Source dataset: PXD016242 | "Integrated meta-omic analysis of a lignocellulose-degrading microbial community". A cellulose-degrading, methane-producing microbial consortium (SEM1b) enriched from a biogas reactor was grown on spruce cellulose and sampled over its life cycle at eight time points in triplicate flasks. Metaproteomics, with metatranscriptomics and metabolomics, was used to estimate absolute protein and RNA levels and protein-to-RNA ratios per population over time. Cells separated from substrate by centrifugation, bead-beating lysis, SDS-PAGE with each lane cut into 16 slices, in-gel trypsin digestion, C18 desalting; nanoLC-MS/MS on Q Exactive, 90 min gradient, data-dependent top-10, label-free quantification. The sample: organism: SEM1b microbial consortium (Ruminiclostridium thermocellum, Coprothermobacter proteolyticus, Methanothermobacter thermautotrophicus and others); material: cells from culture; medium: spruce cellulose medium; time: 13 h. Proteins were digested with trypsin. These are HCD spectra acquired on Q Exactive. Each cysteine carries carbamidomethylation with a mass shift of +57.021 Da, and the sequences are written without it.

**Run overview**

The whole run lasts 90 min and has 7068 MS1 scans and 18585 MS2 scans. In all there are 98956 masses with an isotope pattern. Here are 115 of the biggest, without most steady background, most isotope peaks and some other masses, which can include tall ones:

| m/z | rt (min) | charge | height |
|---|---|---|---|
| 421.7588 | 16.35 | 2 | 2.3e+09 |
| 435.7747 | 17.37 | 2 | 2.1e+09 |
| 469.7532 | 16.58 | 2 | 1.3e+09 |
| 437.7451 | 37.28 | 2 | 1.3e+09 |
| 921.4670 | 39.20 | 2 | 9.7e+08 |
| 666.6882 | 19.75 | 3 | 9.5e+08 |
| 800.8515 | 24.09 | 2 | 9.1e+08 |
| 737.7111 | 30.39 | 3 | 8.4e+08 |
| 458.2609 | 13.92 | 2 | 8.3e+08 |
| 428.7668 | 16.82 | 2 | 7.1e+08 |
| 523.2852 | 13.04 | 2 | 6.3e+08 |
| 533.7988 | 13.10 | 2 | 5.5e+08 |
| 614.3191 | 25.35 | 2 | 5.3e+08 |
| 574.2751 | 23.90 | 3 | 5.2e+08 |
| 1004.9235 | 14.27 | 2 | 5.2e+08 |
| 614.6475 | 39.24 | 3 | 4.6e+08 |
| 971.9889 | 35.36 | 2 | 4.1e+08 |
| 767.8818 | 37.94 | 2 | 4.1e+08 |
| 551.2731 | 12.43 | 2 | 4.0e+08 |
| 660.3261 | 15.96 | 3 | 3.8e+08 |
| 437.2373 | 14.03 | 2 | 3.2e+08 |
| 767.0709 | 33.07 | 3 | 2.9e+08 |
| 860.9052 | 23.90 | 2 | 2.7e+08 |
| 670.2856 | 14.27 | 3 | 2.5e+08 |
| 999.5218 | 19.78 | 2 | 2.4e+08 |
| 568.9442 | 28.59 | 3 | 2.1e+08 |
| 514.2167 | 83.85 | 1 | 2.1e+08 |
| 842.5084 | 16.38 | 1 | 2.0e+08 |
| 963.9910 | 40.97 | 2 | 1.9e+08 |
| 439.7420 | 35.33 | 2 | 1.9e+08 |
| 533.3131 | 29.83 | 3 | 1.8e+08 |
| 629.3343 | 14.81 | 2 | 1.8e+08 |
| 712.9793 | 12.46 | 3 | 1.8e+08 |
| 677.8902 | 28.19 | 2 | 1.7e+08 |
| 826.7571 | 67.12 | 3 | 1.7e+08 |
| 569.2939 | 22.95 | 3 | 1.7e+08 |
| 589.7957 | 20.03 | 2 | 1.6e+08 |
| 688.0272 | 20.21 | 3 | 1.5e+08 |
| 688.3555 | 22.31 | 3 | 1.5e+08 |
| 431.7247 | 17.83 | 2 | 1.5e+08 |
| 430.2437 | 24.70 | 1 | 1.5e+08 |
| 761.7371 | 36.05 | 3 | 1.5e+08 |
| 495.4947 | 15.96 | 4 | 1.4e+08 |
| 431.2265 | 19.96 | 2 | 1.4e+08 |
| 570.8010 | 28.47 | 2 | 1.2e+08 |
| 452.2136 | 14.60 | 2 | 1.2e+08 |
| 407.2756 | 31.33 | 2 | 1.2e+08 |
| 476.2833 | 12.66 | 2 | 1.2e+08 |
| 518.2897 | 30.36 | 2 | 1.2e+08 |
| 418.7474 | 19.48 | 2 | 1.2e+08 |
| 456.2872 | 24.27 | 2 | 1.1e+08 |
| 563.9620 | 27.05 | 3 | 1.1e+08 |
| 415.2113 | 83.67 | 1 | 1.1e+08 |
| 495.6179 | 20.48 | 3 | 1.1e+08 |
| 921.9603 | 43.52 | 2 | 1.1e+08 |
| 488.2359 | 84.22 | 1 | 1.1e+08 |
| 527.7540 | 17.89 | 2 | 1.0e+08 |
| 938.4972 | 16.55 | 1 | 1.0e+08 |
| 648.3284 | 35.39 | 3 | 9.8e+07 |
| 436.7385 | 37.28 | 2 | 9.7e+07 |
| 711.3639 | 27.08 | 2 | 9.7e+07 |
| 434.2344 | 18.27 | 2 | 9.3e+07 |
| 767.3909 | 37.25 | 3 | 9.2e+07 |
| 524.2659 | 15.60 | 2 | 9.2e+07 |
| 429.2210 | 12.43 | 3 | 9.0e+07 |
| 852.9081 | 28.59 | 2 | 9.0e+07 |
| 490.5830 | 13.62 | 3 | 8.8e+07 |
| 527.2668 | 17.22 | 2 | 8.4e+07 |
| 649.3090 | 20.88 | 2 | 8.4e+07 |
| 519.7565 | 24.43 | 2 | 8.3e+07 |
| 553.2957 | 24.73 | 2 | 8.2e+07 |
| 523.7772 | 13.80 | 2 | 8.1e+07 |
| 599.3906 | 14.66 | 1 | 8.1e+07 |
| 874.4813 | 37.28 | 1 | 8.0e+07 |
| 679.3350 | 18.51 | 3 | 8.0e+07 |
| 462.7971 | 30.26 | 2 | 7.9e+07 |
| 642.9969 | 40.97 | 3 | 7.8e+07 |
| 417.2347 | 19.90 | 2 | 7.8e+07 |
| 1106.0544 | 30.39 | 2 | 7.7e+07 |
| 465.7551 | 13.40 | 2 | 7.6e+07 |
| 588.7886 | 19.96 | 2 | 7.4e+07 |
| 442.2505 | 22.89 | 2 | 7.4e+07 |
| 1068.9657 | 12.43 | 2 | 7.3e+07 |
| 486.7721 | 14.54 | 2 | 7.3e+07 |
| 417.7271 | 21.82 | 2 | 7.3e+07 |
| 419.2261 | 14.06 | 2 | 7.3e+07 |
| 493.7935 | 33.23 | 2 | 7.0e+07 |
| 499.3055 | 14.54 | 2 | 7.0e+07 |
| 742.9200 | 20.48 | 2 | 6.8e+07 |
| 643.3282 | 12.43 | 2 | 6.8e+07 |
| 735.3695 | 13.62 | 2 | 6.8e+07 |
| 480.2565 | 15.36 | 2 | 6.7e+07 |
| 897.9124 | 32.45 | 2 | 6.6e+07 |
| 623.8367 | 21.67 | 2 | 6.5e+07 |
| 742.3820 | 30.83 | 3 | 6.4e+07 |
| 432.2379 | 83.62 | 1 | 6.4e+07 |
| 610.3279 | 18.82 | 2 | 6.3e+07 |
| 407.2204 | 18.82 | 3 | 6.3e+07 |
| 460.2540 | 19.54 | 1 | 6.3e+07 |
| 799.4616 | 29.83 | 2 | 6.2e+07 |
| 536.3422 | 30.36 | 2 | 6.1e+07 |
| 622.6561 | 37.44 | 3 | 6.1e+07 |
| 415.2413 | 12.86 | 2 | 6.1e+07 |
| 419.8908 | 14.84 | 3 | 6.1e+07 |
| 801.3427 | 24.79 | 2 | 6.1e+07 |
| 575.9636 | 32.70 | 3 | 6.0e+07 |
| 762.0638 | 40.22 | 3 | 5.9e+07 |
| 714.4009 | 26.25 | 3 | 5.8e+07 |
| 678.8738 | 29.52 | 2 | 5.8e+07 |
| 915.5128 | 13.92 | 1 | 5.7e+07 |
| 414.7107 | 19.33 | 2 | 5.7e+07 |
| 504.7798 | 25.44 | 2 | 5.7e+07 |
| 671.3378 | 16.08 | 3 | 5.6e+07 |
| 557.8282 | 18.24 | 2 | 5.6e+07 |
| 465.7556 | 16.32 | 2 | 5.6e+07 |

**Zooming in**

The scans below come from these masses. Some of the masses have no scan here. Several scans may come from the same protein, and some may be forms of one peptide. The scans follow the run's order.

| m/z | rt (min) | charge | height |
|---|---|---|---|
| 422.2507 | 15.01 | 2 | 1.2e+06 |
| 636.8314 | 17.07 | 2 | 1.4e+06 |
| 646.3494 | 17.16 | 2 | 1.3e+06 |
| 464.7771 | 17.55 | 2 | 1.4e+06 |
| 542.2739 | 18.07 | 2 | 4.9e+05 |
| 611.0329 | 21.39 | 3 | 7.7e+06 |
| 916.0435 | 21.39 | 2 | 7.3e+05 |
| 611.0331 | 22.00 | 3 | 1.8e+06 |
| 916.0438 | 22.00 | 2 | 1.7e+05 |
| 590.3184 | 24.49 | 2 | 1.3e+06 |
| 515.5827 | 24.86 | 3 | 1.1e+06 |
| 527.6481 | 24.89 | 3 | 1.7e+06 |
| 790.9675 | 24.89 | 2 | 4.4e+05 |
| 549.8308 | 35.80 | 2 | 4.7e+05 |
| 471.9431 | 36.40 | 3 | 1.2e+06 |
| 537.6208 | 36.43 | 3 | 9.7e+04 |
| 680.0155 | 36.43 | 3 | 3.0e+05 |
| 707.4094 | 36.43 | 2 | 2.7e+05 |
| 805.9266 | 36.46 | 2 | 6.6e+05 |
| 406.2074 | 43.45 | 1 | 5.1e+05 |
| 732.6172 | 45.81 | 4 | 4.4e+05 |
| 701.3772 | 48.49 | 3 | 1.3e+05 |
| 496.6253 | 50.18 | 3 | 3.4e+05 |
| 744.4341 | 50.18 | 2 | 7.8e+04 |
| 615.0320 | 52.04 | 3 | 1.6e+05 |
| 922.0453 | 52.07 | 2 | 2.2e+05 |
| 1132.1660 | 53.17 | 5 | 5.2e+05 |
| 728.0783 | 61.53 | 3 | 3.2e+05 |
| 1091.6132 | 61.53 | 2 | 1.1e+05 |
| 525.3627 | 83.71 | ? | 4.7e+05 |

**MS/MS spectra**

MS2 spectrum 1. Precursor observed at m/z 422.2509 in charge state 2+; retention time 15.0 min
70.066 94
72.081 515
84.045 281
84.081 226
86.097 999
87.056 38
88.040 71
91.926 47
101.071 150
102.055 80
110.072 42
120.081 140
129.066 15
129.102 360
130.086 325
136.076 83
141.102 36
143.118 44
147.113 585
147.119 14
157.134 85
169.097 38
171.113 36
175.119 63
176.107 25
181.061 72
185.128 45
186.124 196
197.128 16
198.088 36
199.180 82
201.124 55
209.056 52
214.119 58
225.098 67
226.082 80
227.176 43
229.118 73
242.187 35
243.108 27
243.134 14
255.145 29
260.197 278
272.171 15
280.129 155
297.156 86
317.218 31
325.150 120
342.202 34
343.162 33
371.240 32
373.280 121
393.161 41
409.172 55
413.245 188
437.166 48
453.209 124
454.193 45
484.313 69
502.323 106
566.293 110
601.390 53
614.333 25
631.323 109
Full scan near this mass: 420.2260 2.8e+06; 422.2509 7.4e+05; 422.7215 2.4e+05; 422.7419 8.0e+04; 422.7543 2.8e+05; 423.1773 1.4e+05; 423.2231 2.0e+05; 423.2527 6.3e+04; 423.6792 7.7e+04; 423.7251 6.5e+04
Annotation: y1 +K (147.11), y2 +L (260.20), y3 +I (373.28), y4 +E (502.32), y5 +V (601.39), b2 +QN (243.11), y1-H2O (129.10), y1-NH3 (130.09), y2-H2O (242.19), y4-H2O (484.31), b2-H2O (225.10), b2-NH3 (226.08), b3-NH3 (325.15), b4-H2O (453.21), b4-NH3 (454.19), b5-H2O (566.29), a1 (101.07), precursor-H2O²⁺ (413.25), NV-CO internal (186.12), IL-CO internal (199.18), VE-CO internal (201.12), NV internal (214.12), IL internal (227.18), VE internal (229.12), EI internal (243.13), VEI internal (342.20), NVE internal (343.16), imm(V) (72.08), imm(E-H2O) (84.05), imm(K-NH3) (84.08), imm(L/I) (86.10), imm(N) (87.06), imm(E) (102.06)
Suggested sequence: QNVEILK
Assignment confidence: near certain, 99%

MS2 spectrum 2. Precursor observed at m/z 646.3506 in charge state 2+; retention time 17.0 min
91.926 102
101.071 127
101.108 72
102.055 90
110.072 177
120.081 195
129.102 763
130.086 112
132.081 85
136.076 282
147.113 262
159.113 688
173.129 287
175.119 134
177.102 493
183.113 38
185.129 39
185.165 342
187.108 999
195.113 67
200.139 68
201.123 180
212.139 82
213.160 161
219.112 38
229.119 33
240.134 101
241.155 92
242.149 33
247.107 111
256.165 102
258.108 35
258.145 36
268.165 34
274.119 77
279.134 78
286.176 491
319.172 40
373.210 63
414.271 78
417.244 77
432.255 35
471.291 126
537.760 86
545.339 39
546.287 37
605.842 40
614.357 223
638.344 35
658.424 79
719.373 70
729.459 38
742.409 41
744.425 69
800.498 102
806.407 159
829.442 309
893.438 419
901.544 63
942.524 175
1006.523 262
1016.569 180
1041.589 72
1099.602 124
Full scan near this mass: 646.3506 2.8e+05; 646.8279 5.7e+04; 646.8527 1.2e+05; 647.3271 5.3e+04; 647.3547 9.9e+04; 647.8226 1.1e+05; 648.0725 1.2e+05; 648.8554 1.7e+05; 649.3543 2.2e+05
Annotation: y1 +K (147.11), y4 +PGI (414.27), y5 +G (471.29), y7 +TM(+15.99) (719.37), y8 +S (806.41), y9 +S (893.44), y10 +L (1006.52), b2 +SV (187.11), b3 +V (286.18), y1-H2O (129.10), y1-NH3 (130.09), y8-CH4SO (742.41), y9-CH4SO (829.44), y10-CH4SO (942.52), y11-CH4SO (1041.59), b3-H2O (268.17), a2 (159.11), imm(K) (101.11)
Suggested sequence: SVVLSSTM(+15.99)GPGIK
Assignment confidence: near certain, 98%

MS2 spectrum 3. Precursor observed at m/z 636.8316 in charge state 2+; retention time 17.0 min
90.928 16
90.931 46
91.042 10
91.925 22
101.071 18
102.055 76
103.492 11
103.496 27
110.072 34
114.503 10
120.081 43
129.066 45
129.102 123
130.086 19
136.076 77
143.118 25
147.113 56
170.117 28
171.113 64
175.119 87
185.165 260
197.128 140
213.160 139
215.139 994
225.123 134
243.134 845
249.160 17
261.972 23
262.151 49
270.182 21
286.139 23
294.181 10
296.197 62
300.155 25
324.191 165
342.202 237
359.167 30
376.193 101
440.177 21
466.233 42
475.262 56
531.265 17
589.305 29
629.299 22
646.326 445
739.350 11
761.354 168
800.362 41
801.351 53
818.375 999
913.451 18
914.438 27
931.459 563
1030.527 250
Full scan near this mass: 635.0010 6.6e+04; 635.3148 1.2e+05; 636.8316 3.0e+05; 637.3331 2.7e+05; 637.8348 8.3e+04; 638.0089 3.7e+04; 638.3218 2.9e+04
Annotation: y1 +R (175.12), y2 +S (262.15), y3 +N (376.19), y4 +V (475.26), y5 +N (589.31), y6 +G (646.33), y7 +D (761.35), y8 +G (818.38), y9 +L (931.46), y9²⁺ (466.23), y10 +V (1030.53), b2 +EI (243.13), b3 +V (342.20), y3-NH3 (359.17), y6-NH3 (629.30), y8-H2O (800.36), y8-NH3 (801.35), y9-H2O (913.45), y9-NH3 (914.44), b2-H2O (225.12), b3-H2O (324.19), a1 (102.06), a2 (215.14), LG-CO internal (143.12), LG internal (171.11), IV-CO internal (185.17), IV internal (213.16), VLG internal (270.18), LGD internal (286.14)
Suggested sequence: EIVLGDGNVNSR
Assignment confidence: near certain, 99%

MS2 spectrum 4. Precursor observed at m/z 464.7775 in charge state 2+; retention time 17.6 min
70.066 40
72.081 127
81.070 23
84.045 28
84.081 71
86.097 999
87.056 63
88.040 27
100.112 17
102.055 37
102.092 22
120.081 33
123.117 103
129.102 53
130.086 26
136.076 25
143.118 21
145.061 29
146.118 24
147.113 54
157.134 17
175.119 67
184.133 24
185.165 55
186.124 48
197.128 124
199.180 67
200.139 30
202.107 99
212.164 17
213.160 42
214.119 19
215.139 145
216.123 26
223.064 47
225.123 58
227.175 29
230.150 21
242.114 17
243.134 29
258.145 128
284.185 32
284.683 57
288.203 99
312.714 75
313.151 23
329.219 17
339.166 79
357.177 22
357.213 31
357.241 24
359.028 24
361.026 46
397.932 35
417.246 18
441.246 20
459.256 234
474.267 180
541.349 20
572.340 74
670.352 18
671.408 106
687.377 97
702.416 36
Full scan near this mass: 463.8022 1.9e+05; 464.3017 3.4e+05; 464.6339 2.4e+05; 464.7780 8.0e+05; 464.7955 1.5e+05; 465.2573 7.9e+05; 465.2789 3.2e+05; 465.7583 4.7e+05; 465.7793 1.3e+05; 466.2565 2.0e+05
Annotation: y1 +K (147.11), y5 (459.26), y6 +L (572.34), y7 +V (671.41), b2 +SG (145.06), b3 +I (258.15), b4 +V (357.21), y1-H2O (129.10), y1-NH3 (130.09), y2-H2O (200.14), y5-H2O (441.25), a3 (230.15), a4 (329.22), IV-CO internal (185.17), IV internal (213.16), PGS internal (242.11), PGSA internal (313.15), imm(P) (70.07), imm(V) (72.08), imm(K-NH3) (84.08), imm(L/I) (86.10)
Suggested sequence: SGIVLPGSAK
Assignment confidence: near certain, 99%

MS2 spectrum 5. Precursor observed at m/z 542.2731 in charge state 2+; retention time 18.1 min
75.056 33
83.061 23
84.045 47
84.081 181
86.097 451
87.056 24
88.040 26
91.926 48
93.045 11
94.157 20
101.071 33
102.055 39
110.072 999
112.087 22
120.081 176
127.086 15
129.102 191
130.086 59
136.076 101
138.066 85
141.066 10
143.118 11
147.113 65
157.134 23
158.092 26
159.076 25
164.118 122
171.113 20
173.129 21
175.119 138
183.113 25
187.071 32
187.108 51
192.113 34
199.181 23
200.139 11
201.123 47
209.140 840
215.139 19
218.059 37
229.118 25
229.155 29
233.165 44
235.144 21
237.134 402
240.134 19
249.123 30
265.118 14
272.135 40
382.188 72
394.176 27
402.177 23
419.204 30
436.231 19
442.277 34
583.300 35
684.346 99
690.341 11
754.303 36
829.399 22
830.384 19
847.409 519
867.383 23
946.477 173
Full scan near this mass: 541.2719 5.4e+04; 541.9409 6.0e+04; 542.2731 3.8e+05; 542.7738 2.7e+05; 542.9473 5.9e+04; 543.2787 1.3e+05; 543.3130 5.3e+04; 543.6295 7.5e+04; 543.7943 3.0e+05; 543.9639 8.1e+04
Annotation: y1 +R (175.12), y3 +FN (436.23), y4 +F (583.30), y5 +T (684.35), y6 +Y (847.41), y7 +V (946.48), b2 +HV (237.13), y1-NH3 (158.09), y2-NH3 (272.14), y3-NH3 (419.20), y6-H2O (829.40), y6-NH3 (830.38), b3-H2O (382.19), a2 (209.14), TF internal (249.12), YT internal (265.12), imm(N) (87.06), imm(H) (110.07), imm(R-NH3) (112.09), imm(F) (120.08), imm(Y) (136.08)
Suggested sequence: HVYTFFNR
Assignment confidence: near certain, 99%

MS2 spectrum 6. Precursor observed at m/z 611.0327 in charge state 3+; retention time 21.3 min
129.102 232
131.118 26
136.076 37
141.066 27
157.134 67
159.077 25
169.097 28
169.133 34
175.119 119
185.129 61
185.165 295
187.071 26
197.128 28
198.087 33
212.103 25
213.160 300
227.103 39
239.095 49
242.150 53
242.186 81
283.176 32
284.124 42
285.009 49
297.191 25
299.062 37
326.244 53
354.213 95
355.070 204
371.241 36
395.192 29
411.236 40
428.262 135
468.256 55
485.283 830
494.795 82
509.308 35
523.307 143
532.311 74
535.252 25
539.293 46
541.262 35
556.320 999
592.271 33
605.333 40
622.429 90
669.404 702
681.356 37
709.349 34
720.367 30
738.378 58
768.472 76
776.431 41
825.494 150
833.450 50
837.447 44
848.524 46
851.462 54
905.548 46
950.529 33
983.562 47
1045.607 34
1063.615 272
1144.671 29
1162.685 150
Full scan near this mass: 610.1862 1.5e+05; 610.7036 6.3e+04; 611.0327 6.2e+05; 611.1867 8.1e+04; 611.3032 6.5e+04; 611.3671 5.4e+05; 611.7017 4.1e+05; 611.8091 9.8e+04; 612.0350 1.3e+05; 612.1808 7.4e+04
Annotation: y1 +R (175.12), y3 +PV (371.24), y4 +G (428.26), y5 +G (485.28), y6 +A (556.32), y7 +I (669.40), y8 +V (768.47), y9 +G (825.49), y11 +GT (983.56), y13²⁺ +PE (605.33), b2 +VL (213.16), b3 +L (326.24), b6 +KPA (622.43), b8 +PE (848.52), b9 +G (905.55), b11 +TG (1063.62), b11²⁺ (532.31), b12 +V (1162.69), y3-NH3 (354.21), y4-NH3 (411.24), y5-NH3 (468.26), y6-NH3 (539.29), b10-H2O²⁺ (494.80), b11-H2O (1045.61), b11-H2O²⁺ (523.31), b12-H2O (1144.67), a2 (185.17), GT-H2O internal (141.07), IA-CO internal (157.13), GT internal (159.08), PA internal (169.10), PV-CO internal (169.13), IA internal (185.13), EG internal (187.07), PV internal (197.13), GGP internal (212.10), PE internal (227.10), IAG internal (242.15), LK internal (242.19), PEG internal (284.12), KPA internal (297.19), PAPE internal (395.19), PEGTGV internal (541.26)
Suggested sequence: VLLKPAPEGTGVIAGGPVR
Assignment confidence: near certain, 99%

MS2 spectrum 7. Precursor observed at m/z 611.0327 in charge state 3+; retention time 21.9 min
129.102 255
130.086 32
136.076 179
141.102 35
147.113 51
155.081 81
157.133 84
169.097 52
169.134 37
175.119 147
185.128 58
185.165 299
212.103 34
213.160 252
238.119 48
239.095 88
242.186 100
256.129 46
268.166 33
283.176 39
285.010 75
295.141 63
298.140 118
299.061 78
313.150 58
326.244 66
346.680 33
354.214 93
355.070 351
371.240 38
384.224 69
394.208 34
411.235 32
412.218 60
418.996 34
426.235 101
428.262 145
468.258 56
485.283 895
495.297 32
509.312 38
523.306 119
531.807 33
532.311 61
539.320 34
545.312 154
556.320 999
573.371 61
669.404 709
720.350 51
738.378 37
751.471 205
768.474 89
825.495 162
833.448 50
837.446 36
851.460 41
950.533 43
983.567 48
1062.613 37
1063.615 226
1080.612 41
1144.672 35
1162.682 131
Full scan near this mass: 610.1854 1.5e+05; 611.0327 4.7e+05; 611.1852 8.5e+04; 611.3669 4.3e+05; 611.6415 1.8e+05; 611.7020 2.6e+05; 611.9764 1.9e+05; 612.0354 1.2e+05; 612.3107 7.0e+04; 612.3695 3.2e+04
Same precursor as scan 6. Recurring here: that scan's y3, y4, y5, y6, y7, y8, y9 and y11.
Annotation: y1 +R (175.12), y3 +PV (371.24), y4 +G (428.26), y5 +G (485.28), y6 +A (556.32), y7 +I (669.40), y8 +V (768.47), y9 +G (825.50), y11 +GT (983.57), b2 +VL (213.16), b3 +L (326.24), b11 (1063.62), b11²⁺ (532.31), b12 +V (1162.68), y3-NH3 (354.21), y4-NH3 (411.24), y5-NH3 (468.26), b11-H2O²⁺ (523.31), b12-H2O (1144.67), a2 (185.17), PA-CO internal (141.10), GP internal (155.08), IA-CO internal (157.13), PA internal (169.10), IA internal (185.13), GGP internal (212.10), LK internal (242.19), APE internal (298.14)
Suggested sequence: VLLKPAPEGTGVIAGGPVR
Assignment confidence: very likely, 90%
Other candidates: VLLKPAEPGTGVIAGGPVR [long shot, 10%]
The peaks leave doubt about the order of one residue pair.

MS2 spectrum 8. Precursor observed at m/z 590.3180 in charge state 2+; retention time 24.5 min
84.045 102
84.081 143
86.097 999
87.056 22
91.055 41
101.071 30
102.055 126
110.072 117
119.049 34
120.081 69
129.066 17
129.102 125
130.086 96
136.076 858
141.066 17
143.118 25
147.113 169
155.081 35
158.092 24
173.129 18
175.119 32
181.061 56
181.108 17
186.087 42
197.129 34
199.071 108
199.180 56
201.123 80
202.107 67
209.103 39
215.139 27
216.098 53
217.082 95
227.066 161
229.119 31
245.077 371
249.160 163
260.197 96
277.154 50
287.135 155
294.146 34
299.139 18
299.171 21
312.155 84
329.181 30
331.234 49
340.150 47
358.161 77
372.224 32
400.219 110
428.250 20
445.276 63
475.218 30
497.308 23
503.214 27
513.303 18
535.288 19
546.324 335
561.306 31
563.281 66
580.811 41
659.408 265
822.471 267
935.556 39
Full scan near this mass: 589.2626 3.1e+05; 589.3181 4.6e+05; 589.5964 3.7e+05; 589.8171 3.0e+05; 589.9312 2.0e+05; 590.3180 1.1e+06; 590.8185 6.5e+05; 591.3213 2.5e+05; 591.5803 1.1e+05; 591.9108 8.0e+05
Annotation: y1 +K (147.11), y2 +I (260.20), y3 +A (331.23), y4 +N (445.28), y5 +T (546.32), y6 +I (659.41), y7 +Y (822.47), y8 +I (935.56), b2 +ED (245.08), b3 +I (358.16), y1-H2O (129.10), y1-NH3 (130.09), y4-NH3 (428.25), b2-H2O (227.07), b3-H2O (340.15), b4-H2O (503.21), a1 (102.06), a2 (217.08), NA-CO internal (158.09), NA internal (186.09), IT-H2O internal (197.13), DI-CO internal (201.12), IT internal (215.14), TN internal (216.10), DI internal (229.12), IY-CO internal (249.16), IY internal (277.15), TNA internal (287.14), NAI internal (299.17), ITN internal (329.18), ITNA internal (400.22), imm(E-H2O) (84.05), imm(K-NH3) (84.08), imm(L/I) (86.10), imm(N) (87.06), imm(Y) (136.08)
Suggested sequence: EDIYITNAIK
Assignment confidence: near certain, 99%

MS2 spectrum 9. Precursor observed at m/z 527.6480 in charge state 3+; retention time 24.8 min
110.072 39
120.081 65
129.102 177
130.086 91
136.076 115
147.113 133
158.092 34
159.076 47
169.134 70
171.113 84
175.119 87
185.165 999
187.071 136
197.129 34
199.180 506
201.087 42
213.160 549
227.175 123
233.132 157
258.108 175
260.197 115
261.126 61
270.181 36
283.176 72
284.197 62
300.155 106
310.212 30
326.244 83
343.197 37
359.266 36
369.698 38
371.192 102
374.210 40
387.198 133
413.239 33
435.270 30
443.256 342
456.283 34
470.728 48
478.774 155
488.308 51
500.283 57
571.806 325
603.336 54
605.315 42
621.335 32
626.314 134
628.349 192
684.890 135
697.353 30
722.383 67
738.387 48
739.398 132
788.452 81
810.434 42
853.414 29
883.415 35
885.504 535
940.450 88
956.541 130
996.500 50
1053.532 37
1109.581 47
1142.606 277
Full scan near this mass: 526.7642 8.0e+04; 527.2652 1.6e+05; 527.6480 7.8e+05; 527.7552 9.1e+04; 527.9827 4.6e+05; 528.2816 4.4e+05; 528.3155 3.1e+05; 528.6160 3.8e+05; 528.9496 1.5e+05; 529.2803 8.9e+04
Annotation: y1 +K (147.11), y2 +L (260.20), y3 +V (359.27), y4 +E (488.31), y5 +D (603.34), y7 +GK (788.45), y8 +P (885.50), y8²⁺ (443.26), y9 +A (956.54), y9²⁺ (478.77), y11 +GE (1142.61), y11²⁺ (571.81), y12²⁺ +I (628.35), y13²⁺ +L (684.89), b2 +LV (213.16), b3 +L (326.24), y1-H2O (129.10), y1-NH3 (130.09), a2 (185.17), GE-CO internal (159.08), IG internal (171.11), GE internal (187.07), LI-CO internal (199.18), EA internal (201.09), LI internal (227.18), GEA internal (258.11), PGK internal (283.18), LIG internal (284.20), IGE internal (300.16), IGEA internal (371.19), LIGE internal (413.24), PGKDEV internal (626.31)
Suggested sequence: LVLIGEAPGKDEVLK
Assignment confidence: near certain, 99%

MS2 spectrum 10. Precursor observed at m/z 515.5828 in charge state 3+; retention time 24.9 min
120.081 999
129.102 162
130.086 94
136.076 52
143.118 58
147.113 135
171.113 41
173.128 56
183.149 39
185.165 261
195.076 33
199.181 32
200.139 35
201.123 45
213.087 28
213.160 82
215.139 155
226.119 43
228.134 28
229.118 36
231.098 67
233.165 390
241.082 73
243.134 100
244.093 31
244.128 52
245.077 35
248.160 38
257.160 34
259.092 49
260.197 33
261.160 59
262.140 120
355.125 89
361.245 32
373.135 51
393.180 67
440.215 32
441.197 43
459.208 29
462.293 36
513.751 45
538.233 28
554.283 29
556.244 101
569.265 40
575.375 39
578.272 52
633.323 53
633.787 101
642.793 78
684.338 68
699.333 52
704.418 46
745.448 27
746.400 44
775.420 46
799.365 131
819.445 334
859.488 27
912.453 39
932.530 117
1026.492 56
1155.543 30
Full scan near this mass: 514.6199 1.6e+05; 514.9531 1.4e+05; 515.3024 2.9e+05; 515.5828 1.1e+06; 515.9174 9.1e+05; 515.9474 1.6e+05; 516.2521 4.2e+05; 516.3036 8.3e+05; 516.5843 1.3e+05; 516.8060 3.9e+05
Annotation: y1 +K (147.11), y2 +N (261.16), y5 +EFF (684.34), b8²⁺ (569.27), b9²⁺ +F (642.79), y1-H2O (129.10), y1-NH3 (130.09), y2-NH3 (244.13), b9-H2O²⁺ (633.79), EFFN internal (538.23), imm(F) (120.08), imm(Y) (136.08)
Suggested sequence: YKDYYKEFFNK
Assignment confidence: long shot, 15%
Other candidates: FIEENPNIYDIR and a sodium ion in place of a proton (+21.982 Da), position not fixed by the fragments [long shot, 15%]
Another sequence also explains some of the peaks.

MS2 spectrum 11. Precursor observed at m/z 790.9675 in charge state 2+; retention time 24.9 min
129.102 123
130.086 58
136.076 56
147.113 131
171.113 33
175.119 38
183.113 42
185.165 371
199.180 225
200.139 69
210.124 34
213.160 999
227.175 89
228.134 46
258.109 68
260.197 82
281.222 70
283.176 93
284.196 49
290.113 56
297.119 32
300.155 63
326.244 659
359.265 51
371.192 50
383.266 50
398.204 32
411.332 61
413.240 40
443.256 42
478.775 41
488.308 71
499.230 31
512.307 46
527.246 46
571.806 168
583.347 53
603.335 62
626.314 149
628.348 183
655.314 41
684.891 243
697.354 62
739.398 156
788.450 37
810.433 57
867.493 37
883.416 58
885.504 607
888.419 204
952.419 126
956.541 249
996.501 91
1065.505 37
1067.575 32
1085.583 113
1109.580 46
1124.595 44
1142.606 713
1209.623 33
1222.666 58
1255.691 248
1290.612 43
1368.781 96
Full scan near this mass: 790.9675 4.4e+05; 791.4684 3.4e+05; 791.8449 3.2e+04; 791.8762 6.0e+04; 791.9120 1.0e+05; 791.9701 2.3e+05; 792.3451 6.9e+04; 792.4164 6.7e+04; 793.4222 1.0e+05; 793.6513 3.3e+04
The same neutral mass as scan 9, in a different charge state and at about the same time. The peaks in common include scan 9's y8, y8²⁺, y9, y9²⁺, y11, y11²⁺, y12²⁺ and y13²⁺.
Annotation: y1 +K (147.11), y2 +L (260.20), y3 +V (359.27), y4 +E (488.31), y5 +D (603.34), y7 +GK (788.45), y8 +P (885.50), y8²⁺ (443.26), y9 +A (956.54), y9²⁺ (478.78), y10 +E (1085.58), y11 +G (1142.61), y11²⁺ (571.81), y12 +I (1255.69), y12²⁺ (628.35), y13 +L (1368.78), y13²⁺ (684.89), b2 +LV (213.16), b3 +L (326.24), b12 (1222.67), y1-H2O (129.10), y1-NH3 (130.09), y8-H2O (867.49), y10-H2O (1067.58), y11-H2O (1124.60), a2 (185.17), IG internal (171.11), LI-CO internal (199.18), LI internal (227.18), GEA internal (258.11), PGK internal (283.18), LIG internal (284.20), IGE internal (300.16), IGEA internal (371.19), VLIG internal (383.27), PGKD internal (398.20), LIGE internal (413.24), PGKDE internal (527.25), PGKDEV internal (626.31)
Suggested sequence: LVLIGEAPGKDEVLK
Assignment confidence: near certain, 99%

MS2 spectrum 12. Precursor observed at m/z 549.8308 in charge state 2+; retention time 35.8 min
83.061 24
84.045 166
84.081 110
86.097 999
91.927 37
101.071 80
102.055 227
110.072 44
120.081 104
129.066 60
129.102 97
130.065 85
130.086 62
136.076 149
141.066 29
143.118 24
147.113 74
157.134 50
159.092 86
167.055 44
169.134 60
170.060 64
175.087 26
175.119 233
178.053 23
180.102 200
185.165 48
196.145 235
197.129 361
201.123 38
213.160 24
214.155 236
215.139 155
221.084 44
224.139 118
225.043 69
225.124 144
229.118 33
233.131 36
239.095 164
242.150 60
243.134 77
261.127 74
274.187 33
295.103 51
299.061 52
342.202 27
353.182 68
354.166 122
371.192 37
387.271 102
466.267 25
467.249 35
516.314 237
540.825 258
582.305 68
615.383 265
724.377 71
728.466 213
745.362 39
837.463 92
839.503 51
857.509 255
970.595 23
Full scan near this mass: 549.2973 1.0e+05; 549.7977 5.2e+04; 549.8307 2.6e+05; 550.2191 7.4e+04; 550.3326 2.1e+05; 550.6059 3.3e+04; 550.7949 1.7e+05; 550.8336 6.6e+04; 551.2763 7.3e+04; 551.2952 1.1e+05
Annotation: y1 +R (175.12), y2 +V (274.19), y3 +L (387.27), y4 +E (516.31), y5 +V (615.38), y6 +L (728.47), y7 +E (857.51), y8 +L (970.60), b2 +QL (242.15), b3 +E (371.19), y7-H2O (839.50), b2-H2O (224.14), b2-NH3 (225.12), b3-H2O (353.18), b3-NH3 (354.17), b4-H2O (466.27), b4-NH3 (467.25), a1 (101.07), a2 (214.16), precursor-H2O²⁺ (540.83), LV-CO internal (185.17), VE-CO internal (201.12), LV internal (213.16), LE-CO internal (215.14), VE internal (229.12), LE internal (243.13), ELV internal (342.20), imm(E-H2O) (84.05), imm(L/I) (86.10), imm(E) (102.06)
Suggested sequence: QLELVELVR
Assignment confidence: near certain, 99%

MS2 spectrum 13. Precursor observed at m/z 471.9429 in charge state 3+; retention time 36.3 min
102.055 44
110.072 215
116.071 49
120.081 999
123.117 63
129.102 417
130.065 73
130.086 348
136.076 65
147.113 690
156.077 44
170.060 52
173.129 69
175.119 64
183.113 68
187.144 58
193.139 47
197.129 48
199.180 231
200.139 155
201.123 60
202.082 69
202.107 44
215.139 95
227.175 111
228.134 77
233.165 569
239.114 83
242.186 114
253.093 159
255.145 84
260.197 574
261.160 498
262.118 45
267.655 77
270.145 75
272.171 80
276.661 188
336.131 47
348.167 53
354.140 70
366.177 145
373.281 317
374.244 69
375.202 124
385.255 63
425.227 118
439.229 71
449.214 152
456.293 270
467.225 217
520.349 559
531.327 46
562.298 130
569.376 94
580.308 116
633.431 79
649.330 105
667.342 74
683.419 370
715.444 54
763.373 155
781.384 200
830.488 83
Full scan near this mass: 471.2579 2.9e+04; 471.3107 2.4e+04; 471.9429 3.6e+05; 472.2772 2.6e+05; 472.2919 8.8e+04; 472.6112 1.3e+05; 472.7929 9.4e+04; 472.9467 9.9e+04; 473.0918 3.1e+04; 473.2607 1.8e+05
Annotation: y1 +K (147.11), y2 +L (260.20), y3 +L (373.28), y3²⁺ (187.14), y4 +F (520.35), y5 +I (633.43), y6²⁺ +N (374.24), b3 +LDH (366.18), b4 +T (467.23), b5 +L (580.31), b6 +S (667.34), b7 +N (781.38), y1-H2O (129.10), y1-NH3 (130.09), y2-H2O (242.19), b3-H2O (348.17), b4-H2O (449.21), b5-H2O (562.30), b6-H2O (649.33), b7-H2O (763.37), b8-NH3²⁺ (439.23), a2 (201.12), TL-H2O internal (197.13), LL-CO internal (199.18), NI-CO internal (200.14), SN internal (202.08), TL internal (215.14), LL internal (227.18), NI internal (228.13), HT internal (239.11), DH internal (253.09), DHT-H2O internal (336.13), DHT internal (354.14), imm(H) (110.07), imm(F) (120.08)
Suggested sequence: LDHTLSNIFLLK
Assignment confidence: near certain, 99%
Another precursor seems to contribute: LFNIALPR [z=2] - y1 (175.12), b2 (261.16), y2 (272.17), b3 (375.20), y3 (385.26), y4 (456.29), y5 (569.38), y6 (683.42), y7 (830.49)

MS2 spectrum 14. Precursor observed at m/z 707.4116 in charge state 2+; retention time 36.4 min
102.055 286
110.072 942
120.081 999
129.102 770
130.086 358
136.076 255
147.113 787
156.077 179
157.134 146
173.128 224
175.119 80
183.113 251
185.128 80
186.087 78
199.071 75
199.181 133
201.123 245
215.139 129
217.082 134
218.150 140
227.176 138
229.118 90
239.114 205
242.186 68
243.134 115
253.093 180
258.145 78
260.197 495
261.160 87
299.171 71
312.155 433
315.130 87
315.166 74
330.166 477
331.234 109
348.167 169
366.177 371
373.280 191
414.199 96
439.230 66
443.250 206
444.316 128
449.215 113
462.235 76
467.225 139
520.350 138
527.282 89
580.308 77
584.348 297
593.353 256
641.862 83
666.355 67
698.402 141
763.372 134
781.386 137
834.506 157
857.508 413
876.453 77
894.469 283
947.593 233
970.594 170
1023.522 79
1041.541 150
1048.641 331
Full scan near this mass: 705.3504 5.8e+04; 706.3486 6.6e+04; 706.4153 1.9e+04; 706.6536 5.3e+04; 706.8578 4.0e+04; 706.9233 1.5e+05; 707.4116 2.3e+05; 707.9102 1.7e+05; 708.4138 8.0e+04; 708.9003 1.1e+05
The same neutral mass as scan 13, at another charge and at about the same time. The peaks in common include scan 13's b3, b4, b5, b7, y1, y2, y3 and y4.
Annotation: y1 +K (147.11), y2 +L (260.20), y3 +L (373.28), y4 +F (520.35), y7 +SNI (834.51), y8 +L (947.59), y9 +T (1048.64), y10²⁺ +H (593.35), b2 +LD (229.12), b3 +H (366.18), b4 +T (467.23), b5 +L (580.31), b7 +SN (781.39), b8 +I (894.47), b9 +F (1041.54), y1-H2O (129.10), y1-NH3 (130.09), y2-H2O (242.19), y10-H2O²⁺ (584.35), y11-H2O²⁺ (641.86), b3-H2O (348.17), b4-H2O (449.22), b7-H2O (763.37), b8-H2O (876.45), b9-H2O (1023.52), a2 (201.12), a4 (439.23), precursor-H2O²⁺ (698.40), LL-CO internal (199.18), TL internal (215.14), LL internal (227.18), HT internal (239.11), DH internal (253.09), IF internal (261.16), LSN internal (315.17), SNIF internal (462.24), imm(H) (110.07), imm(F) (120.08)
Suggested sequence: LDHTLSNIFLLK
Assignment confidence: near certain, 99%

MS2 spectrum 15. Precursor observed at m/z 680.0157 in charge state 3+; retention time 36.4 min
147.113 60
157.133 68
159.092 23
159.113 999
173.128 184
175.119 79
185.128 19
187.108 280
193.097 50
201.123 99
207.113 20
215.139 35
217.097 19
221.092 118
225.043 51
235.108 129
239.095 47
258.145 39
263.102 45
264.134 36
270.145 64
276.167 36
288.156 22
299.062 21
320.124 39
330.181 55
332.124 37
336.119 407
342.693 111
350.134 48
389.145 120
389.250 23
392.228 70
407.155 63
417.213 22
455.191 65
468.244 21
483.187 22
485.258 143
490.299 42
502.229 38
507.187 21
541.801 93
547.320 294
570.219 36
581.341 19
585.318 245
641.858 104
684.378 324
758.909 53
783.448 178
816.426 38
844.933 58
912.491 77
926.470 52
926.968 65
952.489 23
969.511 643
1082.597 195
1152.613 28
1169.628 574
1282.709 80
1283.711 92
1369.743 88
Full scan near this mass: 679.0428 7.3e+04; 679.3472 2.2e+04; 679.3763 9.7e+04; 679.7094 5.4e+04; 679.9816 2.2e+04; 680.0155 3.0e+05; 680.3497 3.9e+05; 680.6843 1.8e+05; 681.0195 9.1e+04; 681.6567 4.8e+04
Annotation: y1 +R (175.12), y2 +T (276.17), y3 +L (389.25), y4 +T (490.30), y5 +G (547.32), y6 +H (684.38), y6²⁺ (342.69), y7 +V (783.45), y7²⁺ (392.23), y8 +E (912.49), y9 +G (969.51), y9²⁺ (485.26), y10 +I (1082.60), y10²⁺ (541.80), y11 +S (1169.63), y11²⁺ (585.32), y12 +I (1282.71), y12²⁺ (641.86), y13 +S (1369.74), y14²⁺ +F (758.91), y15²⁺ +D (816.43), y16²⁺ +G (844.93), y17²⁺ +Y (926.47), b2 +SV (187.11), y9-NH3 (952.49), a2 (159.11), SI-CO internal (173.13), YG-CO internal (193.10), SI internal (201.12), FS-CO internal (207.11), TL internal (215.14), FS-H2O internal (217.10), YG internal (221.09), FS internal (235.11), SIG internal (258.15), DF internal (263.10), SIS-H2O internal (270.15), SIS internal (288.16), GDF internal (320.12), DFS-H2O internal (332.12), YGD internal (336.12), DFS internal (350.13), GDFS internal (407.16), YGDF internal (483.19), y17²⁺+i (926.97), y12+i (1283.71)
Suggested sequence: SVYGDFSISIGEVHGTLTR
Assignment confidence: near certain, 99%

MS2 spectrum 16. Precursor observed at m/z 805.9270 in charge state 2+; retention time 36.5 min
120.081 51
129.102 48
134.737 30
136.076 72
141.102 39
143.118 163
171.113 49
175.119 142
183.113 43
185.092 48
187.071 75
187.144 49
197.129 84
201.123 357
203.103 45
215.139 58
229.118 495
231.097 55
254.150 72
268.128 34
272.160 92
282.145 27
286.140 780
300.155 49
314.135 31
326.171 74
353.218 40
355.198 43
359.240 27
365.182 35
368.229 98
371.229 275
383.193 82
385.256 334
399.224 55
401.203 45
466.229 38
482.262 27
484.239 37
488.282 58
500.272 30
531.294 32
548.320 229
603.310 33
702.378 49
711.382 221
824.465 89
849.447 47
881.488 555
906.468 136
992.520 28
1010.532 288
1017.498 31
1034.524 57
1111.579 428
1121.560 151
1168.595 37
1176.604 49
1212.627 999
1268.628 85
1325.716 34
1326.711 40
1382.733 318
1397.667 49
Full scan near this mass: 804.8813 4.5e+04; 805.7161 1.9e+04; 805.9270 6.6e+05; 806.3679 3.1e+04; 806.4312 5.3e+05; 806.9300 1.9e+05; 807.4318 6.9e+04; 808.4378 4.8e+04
Annotation: y1 +R (175.12), y3 +PL (385.26), y4 +Y (548.32), y5 +Y (711.38), y6 +L (824.47), y7 +G (881.49), y8 +E (1010.53), y9 +T (1111.58), y10 +T (1212.63), y11 +I (1325.72), y12 +G (1382.73), b2 +VE (229.12), b3 +G (286.14), b4 +I (399.22), b5 +T (500.27), y3-NH3 (368.23), y4-NH3 (531.29), y8-H2O (992.52), b3-H2O (268.13), b5-H2O (482.26), a2 (201.12), a4 (371.23), GI-CO internal (143.12), GI internal (171.11), TT-H2O internal (185.09), EG internal (187.07), IT-CO internal (187.14), IT-H2O internal (197.13), TT internal (203.10), IT internal (215.14), TE internal (231.10), GIT-H2O internal (254.15), GIT internal (272.16), EGI-H2O internal (282.15), EGI internal (300.16), EGIT internal (401.20), imm(Y) (136.08), y11+i (1326.71)
Suggested sequence: VEGITTEGLYYPLR
Assignment confidence: near certain, 99%

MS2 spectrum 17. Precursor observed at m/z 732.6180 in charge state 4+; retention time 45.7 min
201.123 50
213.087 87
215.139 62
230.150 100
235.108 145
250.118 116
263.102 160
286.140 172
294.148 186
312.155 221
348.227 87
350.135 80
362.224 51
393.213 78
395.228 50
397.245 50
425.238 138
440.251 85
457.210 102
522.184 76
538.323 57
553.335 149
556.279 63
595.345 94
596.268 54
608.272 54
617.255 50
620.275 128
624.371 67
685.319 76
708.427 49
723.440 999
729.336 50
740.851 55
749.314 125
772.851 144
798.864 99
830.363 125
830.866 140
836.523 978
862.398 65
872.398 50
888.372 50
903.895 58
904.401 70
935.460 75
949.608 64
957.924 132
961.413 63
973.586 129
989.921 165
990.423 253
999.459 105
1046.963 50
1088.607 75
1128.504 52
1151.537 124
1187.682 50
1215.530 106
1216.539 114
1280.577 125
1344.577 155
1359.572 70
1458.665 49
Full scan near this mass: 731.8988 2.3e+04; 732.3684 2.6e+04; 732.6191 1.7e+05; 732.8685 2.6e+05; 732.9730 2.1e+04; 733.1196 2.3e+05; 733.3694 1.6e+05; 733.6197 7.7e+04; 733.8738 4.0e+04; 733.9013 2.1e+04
Annotation: y2 +M(+15.99)K (294.15), y3 +Y (457.21), y4 +Y (620.28), y5 +E (749.31), y6 +L (862.40), y7 +H (999.46), y8 +E (1128.50), y9 +S (1215.53), y9²⁺ (608.27), y10 +E (1344.58), y11²⁺ +I (729.34), y12²⁺ +S (772.85), y13²⁺ +D (830.36), y14²⁺ +F (903.90), y15²⁺ +D (961.41), y16²⁺ +G (989.92), b6 (624.37), b7 +V (723.44), b7²⁺ (362.22), b8 +L (836.52), b9 +L (949.61), y2-CH4SO (230.15), y3-CH4SO (393.21), y4-CH4SO (556.28), y5-CH4SO (685.32), y7-CH4SO (935.46), y9-CH4SO (1151.54), y10-CH4SO (1280.58), y12-CH4SO²⁺ (740.85), y16-CH4SO²⁺ (957.92), SI internal (201.12), PD internal (213.09), DF-CO internal (235.11), DF internal (263.10), LGD internal (286.14), PDV internal (312.16), FDS internal (350.14), PDVL internal (425.24), KPDV internal (440.25), PDVLL internal (538.32), PDVLLG internal (595.35), y13²⁺+i (830.87), y14²⁺+i (904.40), y16²⁺+i (990.42), y9+i (1216.54)
Suggested sequence: LGIKPDVLLGDFDSIESEHLEYYM(+15.99)K
Assignment confidence: near certain, 99%

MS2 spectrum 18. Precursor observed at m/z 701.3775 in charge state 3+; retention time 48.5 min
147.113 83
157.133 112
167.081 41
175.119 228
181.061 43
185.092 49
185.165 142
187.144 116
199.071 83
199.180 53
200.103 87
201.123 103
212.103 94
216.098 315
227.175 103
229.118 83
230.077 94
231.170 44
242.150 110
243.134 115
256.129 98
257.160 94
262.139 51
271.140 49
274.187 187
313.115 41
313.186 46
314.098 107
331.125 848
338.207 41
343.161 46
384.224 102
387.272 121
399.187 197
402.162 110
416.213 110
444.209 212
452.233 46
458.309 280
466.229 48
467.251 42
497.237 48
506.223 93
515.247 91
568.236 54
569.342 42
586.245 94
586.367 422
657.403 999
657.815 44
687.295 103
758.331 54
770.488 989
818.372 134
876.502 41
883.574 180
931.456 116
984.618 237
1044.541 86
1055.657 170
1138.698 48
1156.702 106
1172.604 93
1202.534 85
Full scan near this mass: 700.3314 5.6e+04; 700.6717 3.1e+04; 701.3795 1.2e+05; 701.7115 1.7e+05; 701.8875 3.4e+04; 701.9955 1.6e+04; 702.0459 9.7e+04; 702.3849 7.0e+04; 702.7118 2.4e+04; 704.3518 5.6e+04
Annotation: y1 +R (175.12), y2 +V (274.19), y3 +I (387.27), y4 +A (458.31), y5 +Q (586.37), y6 +A (657.40), y7 +L (770.49), y8 +L (883.57), y9 +T (984.62), y10 +A (1055.66), y11 +T (1156.70), b2 +TN (216.10), b3 +D (331.13), b4 +I (444.21), b5 +A (515.25), b7 +GD (687.30), y2-NH3 (257.16), y5-NH3 (569.34), y11-H2O (1138.70), b2-NH3 (199.07), b3-H2O (313.12), b3-NH3 (314.10), b5-H2O (497.24), a4 (416.21), LL-CO internal (199.18), AQ internal (200.10), DI-CO internal (201.12), LL internal (227.18), DI internal (229.12), ND internal (230.08), IAG internal (242.15), AQA internal (271.14), LAQ internal (313.19), NDI internal (343.16), LAQA internal (384.22)
Suggested sequence: TNDIAGDGTTTATLLAQAIVR
Assignment confidence: near certain, 99%

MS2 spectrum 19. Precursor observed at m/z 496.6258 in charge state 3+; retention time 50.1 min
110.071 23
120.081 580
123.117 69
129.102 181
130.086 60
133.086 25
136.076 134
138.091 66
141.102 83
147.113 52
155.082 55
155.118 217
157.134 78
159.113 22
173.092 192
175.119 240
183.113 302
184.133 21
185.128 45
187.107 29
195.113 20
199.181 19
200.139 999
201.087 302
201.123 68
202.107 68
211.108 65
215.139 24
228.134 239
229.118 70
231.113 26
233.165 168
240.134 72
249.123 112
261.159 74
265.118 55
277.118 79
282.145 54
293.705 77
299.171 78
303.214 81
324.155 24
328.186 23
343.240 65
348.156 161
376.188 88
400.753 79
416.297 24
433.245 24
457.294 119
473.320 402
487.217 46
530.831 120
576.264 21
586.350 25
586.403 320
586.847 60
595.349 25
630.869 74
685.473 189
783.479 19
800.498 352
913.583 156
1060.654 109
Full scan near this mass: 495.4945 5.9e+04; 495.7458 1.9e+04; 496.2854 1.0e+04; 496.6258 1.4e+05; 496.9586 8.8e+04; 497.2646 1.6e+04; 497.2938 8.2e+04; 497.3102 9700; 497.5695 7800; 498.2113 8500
Annotation: y1 +R (175.12), y2 +K (303.21), y3 +L (416.30), y4 +G (473.32), y5 +L (586.40), y5²⁺ (293.71), y6 +V (685.47), y6²⁺ (343.24), y7 +D (800.50), y7²⁺ (400.75), y8 +L (913.58), y8²⁺ (457.29), y9 +F (1060.65), y9²⁺ (530.83), y10²⁺ +E (595.35), y11²⁺ +A (630.87), b2 +NL (228.13), b3 +A (299.17), y7-NH3 (783.48), y10-H2O²⁺ (586.35), b2-NH3 (211.11), b3-NH3 (282.15), a2 (200.14), LA-CO internal (157.13), AE-CO internal (173.09), LA internal (185.13), AE internal (201.09), LD-CO internal (201.12), LD internal (229.12), FL-CO internal (233.17), EF-CO internal (249.12), FL internal (261.16), EF internal (277.12), LDV internal (328.19), AEF internal (348.16), FLD internal (376.19), imm(F) (120.08)
Suggested sequence: NLAEFLDVLGLKR
Assignment confidence: near certain, 99%

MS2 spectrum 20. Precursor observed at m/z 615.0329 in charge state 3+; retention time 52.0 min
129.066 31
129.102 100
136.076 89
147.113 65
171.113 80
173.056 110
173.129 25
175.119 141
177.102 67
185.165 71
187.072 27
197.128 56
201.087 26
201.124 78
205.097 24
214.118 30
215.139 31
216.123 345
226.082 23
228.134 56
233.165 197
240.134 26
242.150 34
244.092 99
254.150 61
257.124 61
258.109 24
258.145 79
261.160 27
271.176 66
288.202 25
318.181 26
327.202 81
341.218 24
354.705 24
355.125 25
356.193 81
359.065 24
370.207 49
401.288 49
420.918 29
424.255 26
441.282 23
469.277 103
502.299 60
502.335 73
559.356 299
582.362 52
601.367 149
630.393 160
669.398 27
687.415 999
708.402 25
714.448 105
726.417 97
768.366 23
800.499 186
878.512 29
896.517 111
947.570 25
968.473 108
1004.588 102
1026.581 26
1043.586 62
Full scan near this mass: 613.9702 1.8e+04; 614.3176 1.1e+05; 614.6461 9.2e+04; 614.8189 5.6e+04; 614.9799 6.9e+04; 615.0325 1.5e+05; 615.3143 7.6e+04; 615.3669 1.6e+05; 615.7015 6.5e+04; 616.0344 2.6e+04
Annotation: y1 +R (175.12), y2 +I (288.20), y3 +I (401.29), y4 +T (502.34), y5 +G (559.36), y6 +A (630.39), y7 +G (687.42), y8 +L (800.50), y9 +F (947.57), y10 +G (1004.59), b2 +LG (171.11), b3 +A (242.15), b4 +Q (370.21), b5 +V (469.28), b6 +I (582.36), b7 +S (669.40), b8 +G (726.42), b10 +IG (896.52), b11 +F (1043.59), y2-NH3 (271.18), b8-H2O (708.40), b10-H2O (878.51), a5 (441.28), GA internal (129.07), IS-CO internal (173.13), GF-CO internal (177.10), TI-H2O internal (197.13), IS internal (201.12), GF internal (205.10), TI internal (215.14), QV internal (228.13), FL-CO internal (233.17), ISG-H2O internal (240.13), GAQ internal (257.12), ISG internal (258.15), FL internal (261.16), IGF internal (318.18), QVI internal (341.22), GAQV internal (356.19)
Suggested sequence: LGAQVISGIGFLGAGTIIR
Assignment confidence: near certain, 99%

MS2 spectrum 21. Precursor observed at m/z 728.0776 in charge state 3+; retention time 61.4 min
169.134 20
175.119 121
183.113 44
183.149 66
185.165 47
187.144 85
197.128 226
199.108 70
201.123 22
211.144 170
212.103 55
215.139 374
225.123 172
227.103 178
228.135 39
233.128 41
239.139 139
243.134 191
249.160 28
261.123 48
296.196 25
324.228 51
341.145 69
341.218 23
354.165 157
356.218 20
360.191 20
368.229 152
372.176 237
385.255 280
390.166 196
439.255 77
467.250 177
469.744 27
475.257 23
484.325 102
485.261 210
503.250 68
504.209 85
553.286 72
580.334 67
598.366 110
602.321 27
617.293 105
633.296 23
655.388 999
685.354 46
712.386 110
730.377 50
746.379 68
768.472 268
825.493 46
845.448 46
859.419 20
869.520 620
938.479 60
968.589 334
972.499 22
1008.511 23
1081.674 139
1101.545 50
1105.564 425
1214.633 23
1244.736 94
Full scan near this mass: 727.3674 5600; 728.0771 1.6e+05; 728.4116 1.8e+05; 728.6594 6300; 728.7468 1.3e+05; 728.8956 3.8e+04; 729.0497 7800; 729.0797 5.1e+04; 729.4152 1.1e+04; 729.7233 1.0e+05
Annotation: y1 +R (175.12), y3 +PL (385.26), y4 +V (484.33), y5 +N (598.37), y6 +G (655.39), y7 +L (768.47), y8 +T (869.52), y9 +V (968.59), y10 +I (1081.67), y11 +Y (1244.74), b2 +EI (243.13), b3 +E (372.18), b4 +I (485.26), b6 +IN (712.39), b8 +PE (938.48), b9 +Y (1101.55), b10 +I (1214.63), y3-NH3 (368.23), b2-H2O (225.12), b3-H2O (354.17), b4-H2O (467.25), b5-H2O (580.33), a2 (215.14), VP-CO internal (169.13), VT-H2O internal (183.11), PL-CO internal (183.15), VP internal (197.13), PE-CO internal (199.11), VT internal (201.12), PL internal (211.14), NP internal (212.10), PE internal (227.10), IN internal (228.14), NPE internal (341.15), IIN internal (341.22), IEI internal (356.22), PEY internal (390.17), PEYI internal (503.25), NPEY internal (504.21), PEYIV internal (602.32)
Suggested sequence: EIEIINPEYIVTLGNVPLR
Assignment confidence: near certain, 99%

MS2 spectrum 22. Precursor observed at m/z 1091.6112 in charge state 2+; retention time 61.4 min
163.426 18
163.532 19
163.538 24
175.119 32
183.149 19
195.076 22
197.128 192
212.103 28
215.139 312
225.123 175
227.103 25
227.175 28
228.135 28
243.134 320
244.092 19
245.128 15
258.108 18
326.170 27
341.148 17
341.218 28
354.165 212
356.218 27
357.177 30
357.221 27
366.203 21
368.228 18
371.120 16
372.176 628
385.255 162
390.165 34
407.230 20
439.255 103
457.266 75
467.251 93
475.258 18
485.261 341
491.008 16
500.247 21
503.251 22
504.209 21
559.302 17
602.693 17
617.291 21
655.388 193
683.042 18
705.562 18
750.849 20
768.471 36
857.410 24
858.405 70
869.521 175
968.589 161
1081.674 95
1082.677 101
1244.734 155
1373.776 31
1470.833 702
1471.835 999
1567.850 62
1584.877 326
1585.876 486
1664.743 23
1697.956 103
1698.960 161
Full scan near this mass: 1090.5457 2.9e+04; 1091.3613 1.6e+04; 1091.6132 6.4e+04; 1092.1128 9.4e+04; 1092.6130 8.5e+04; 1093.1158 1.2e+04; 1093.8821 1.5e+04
Same neutral mass as scan 21, in a different charge state and at about the same time. Shared peaks include scan 21's y1, y3, y6, y7, y8, y9, y10 and y11.
Annotation: y1 +R (175.12), y3 +PL (385.26), y6 +GNV (655.39), y7 +L (768.47), y8 +T (869.52), y9 +V (968.59), y10 +I (1081.67), y11 +Y (1244.73), y12 +E (1373.78), y13 +P (1470.83), y15 +IN (1697.96), b2 +EI (243.13), b3 +E (372.18), b4 +I (485.26), y3-NH3 (368.23), b2-H2O (225.12), b3-H2O (354.17), b4-H2O (467.25), a2 (215.14), a4 (457.27), VP internal (197.13), NP internal (212.10), PE internal (227.10), II internal (227.18), IN internal (228.14), NPE internal (341.15), IIN internal (341.22), IEI internal (356.22), PEY internal (390.17), PEYI internal (503.25), NPEY internal (504.21), y10+i (1082.68), y13+i (1471.84), y15+i (1698.96)
Suggested sequence: EIEIINPEYIVTLGNVPLR
Assignment confidence: near certain, 99%

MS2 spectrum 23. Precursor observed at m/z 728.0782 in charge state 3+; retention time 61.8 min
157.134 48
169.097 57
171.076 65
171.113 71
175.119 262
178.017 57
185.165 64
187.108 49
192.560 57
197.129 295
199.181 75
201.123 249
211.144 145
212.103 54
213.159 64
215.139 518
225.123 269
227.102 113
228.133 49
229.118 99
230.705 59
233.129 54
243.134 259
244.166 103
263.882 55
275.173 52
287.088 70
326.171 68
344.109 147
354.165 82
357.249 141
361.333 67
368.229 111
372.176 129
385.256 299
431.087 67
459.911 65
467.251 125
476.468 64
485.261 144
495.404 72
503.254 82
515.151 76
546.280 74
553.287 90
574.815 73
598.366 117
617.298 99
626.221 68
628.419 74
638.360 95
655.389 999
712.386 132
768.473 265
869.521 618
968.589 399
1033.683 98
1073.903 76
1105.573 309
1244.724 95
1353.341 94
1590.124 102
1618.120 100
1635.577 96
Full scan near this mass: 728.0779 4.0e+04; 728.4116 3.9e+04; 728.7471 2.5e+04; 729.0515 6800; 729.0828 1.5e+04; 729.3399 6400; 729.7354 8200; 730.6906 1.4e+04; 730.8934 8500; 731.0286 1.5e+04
The same precursor as scan 21 and at about the same time. Recurring here: that scan's b6, y1, y3, y5, y6, y7, y8 and y9.
Annotation: y1 +R (175.12), y3 +PL (385.26), y5 +NV (598.37), y6 +G (655.39), y7 +L (768.47), y8 +T (869.52), y9 +V (968.59), b2 +EI (243.13), b3 +E (372.18), b4 +I (485.26), b6 +IN (712.39), y3-NH3 (368.23), y6-NH3 (638.36), b2-H2O (225.12), b3-H2O (354.17), b4-H2O (467.25), a2 (215.14), LG internal (171.11), IV-CO internal (185.17), VP internal (197.13), VT internal (201.12), PL internal (211.14), NP internal (212.10), IV internal (213.16), PE internal (227.10), IN internal (228.13)
Suggested sequence: EIEIINPEYIVTLGNVPLR
Assignment confidence: near certain, 99%

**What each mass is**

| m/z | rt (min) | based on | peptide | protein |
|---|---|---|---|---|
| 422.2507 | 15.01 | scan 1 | QNVEILK | Thiamine diphosphokinase (A3DCY4) |
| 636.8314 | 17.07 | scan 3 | EIVLGDGNVNSR | Type-4 uracil-DNA glycosylase (A3DK25) |
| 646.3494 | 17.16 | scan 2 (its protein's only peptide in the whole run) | SVVLSSTM(+15.99)GPGIK | rplA (rests on one peptide) |
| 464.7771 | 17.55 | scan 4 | SGIVLPGSAK | groES |
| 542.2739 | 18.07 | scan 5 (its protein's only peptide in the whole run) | HVYTFFNR | Formylmethanofuran dehydrogenase (A0A842YPM8) (rests on one peptide) |
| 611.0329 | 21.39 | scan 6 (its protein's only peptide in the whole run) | VLLKPAPEGTGVIAGGPVR | rpsE (rests on one peptide) |
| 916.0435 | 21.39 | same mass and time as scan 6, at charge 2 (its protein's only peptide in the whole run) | VLLKPAPEGTGVIAGGPVR | rpsE (rests on one peptide) |
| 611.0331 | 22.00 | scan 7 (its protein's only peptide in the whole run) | VLLKPAPEGTGVIAGGPVR | rpsE (rests on one peptide) |
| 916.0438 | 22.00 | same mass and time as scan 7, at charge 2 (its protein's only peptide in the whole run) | VLLKPAPEGTGVIAGGPVR | rpsE (rests on one peptide) |
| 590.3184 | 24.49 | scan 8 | EDIYITNAIK | Type-4 uracil-DNA glycosylase (A3DK25) |
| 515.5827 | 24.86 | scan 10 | YKDYYKEFFNK (only a guess) | - |
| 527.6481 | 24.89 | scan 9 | LVLIGEAPGKDEVLK | Type-4 uracil-DNA glycosylase (A3DK25) |
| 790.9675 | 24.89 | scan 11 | LVLIGEAPGKDEVLK | Type-4 uracil-DNA glycosylase (A3DK25) |
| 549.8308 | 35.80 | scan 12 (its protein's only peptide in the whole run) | QLELVELVR | Transcriptional regulator, GntR family (A3DK75) (rests on one peptide) |
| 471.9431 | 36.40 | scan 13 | LDHTLSNIFLLK | Thiamine diphosphokinase (A3DCY4) |
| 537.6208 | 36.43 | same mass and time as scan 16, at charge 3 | VEGITTEGLYYPLR | Thiamine diphosphokinase (A3DCY4) |
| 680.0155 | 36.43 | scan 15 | SVYGDFSISIGEVHGTLTR | Type-4 uracil-DNA glycosylase (A3DK25) |
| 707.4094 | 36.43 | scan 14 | LDHTLSNIFLLK | Thiamine diphosphokinase (A3DCY4) |
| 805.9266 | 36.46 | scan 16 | VEGITTEGLYYPLR | Thiamine diphosphokinase (A3DCY4) |
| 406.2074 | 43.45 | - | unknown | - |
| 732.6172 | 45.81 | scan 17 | LGIKPDVLLGDFDSIESEHLEYYM(+15.99)K | Thiamine diphosphokinase (A3DCY4) |
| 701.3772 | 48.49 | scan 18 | TNDIAGDGTTTATLLAQAIVR | groL |
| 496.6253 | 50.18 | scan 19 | NLAEFLDVLGLKR | Type-4 uracil-DNA glycosylase (A3DK25) |
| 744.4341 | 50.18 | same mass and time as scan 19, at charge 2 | NLAEFLDVLGLKR | Type-4 uracil-DNA glycosylase (A3DK25) |
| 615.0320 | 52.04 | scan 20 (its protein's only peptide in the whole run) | LGAQVISGIGFLGAGTIIR | MgtC/SapB transporter (A3DGQ9) (rests on one peptide) |
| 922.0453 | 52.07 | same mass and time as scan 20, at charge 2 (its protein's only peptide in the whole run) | LGAQVISGIGFLGAGTIIR | MgtC/SapB transporter (A3DGQ9) (rests on one peptide) |
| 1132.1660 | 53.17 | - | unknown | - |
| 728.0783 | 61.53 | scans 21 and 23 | EIEIINPEYIVTLGNVPLR | Type-4 uracil-DNA glycosylase (A3DK25) |
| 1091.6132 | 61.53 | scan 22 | EIEIINPEYIVTLGNVPLR | Type-4 uracil-DNA glycosylase (A3DK25) |
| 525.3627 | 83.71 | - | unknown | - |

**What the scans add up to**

- Scans 1, 13, 14, 16 and 17: 4 peptides of Thiamine diphosphokinase (Cthe_0577, A3DCY4, Acetivibrio thermocellus). These scans cover residues 41-72, 107-118 and 162-175 of its 212 residues.
- Scans 3, 8, 9, 11, 15, 19, 21, 22 and 23: 6 peptides of Type-4 uracil-DNA glycosylase (Cthe_3109, A3DK25, Acetivibrio thermocellus). These scans cover residues 22-48, 59-81 and 114-151 of its 192 residues.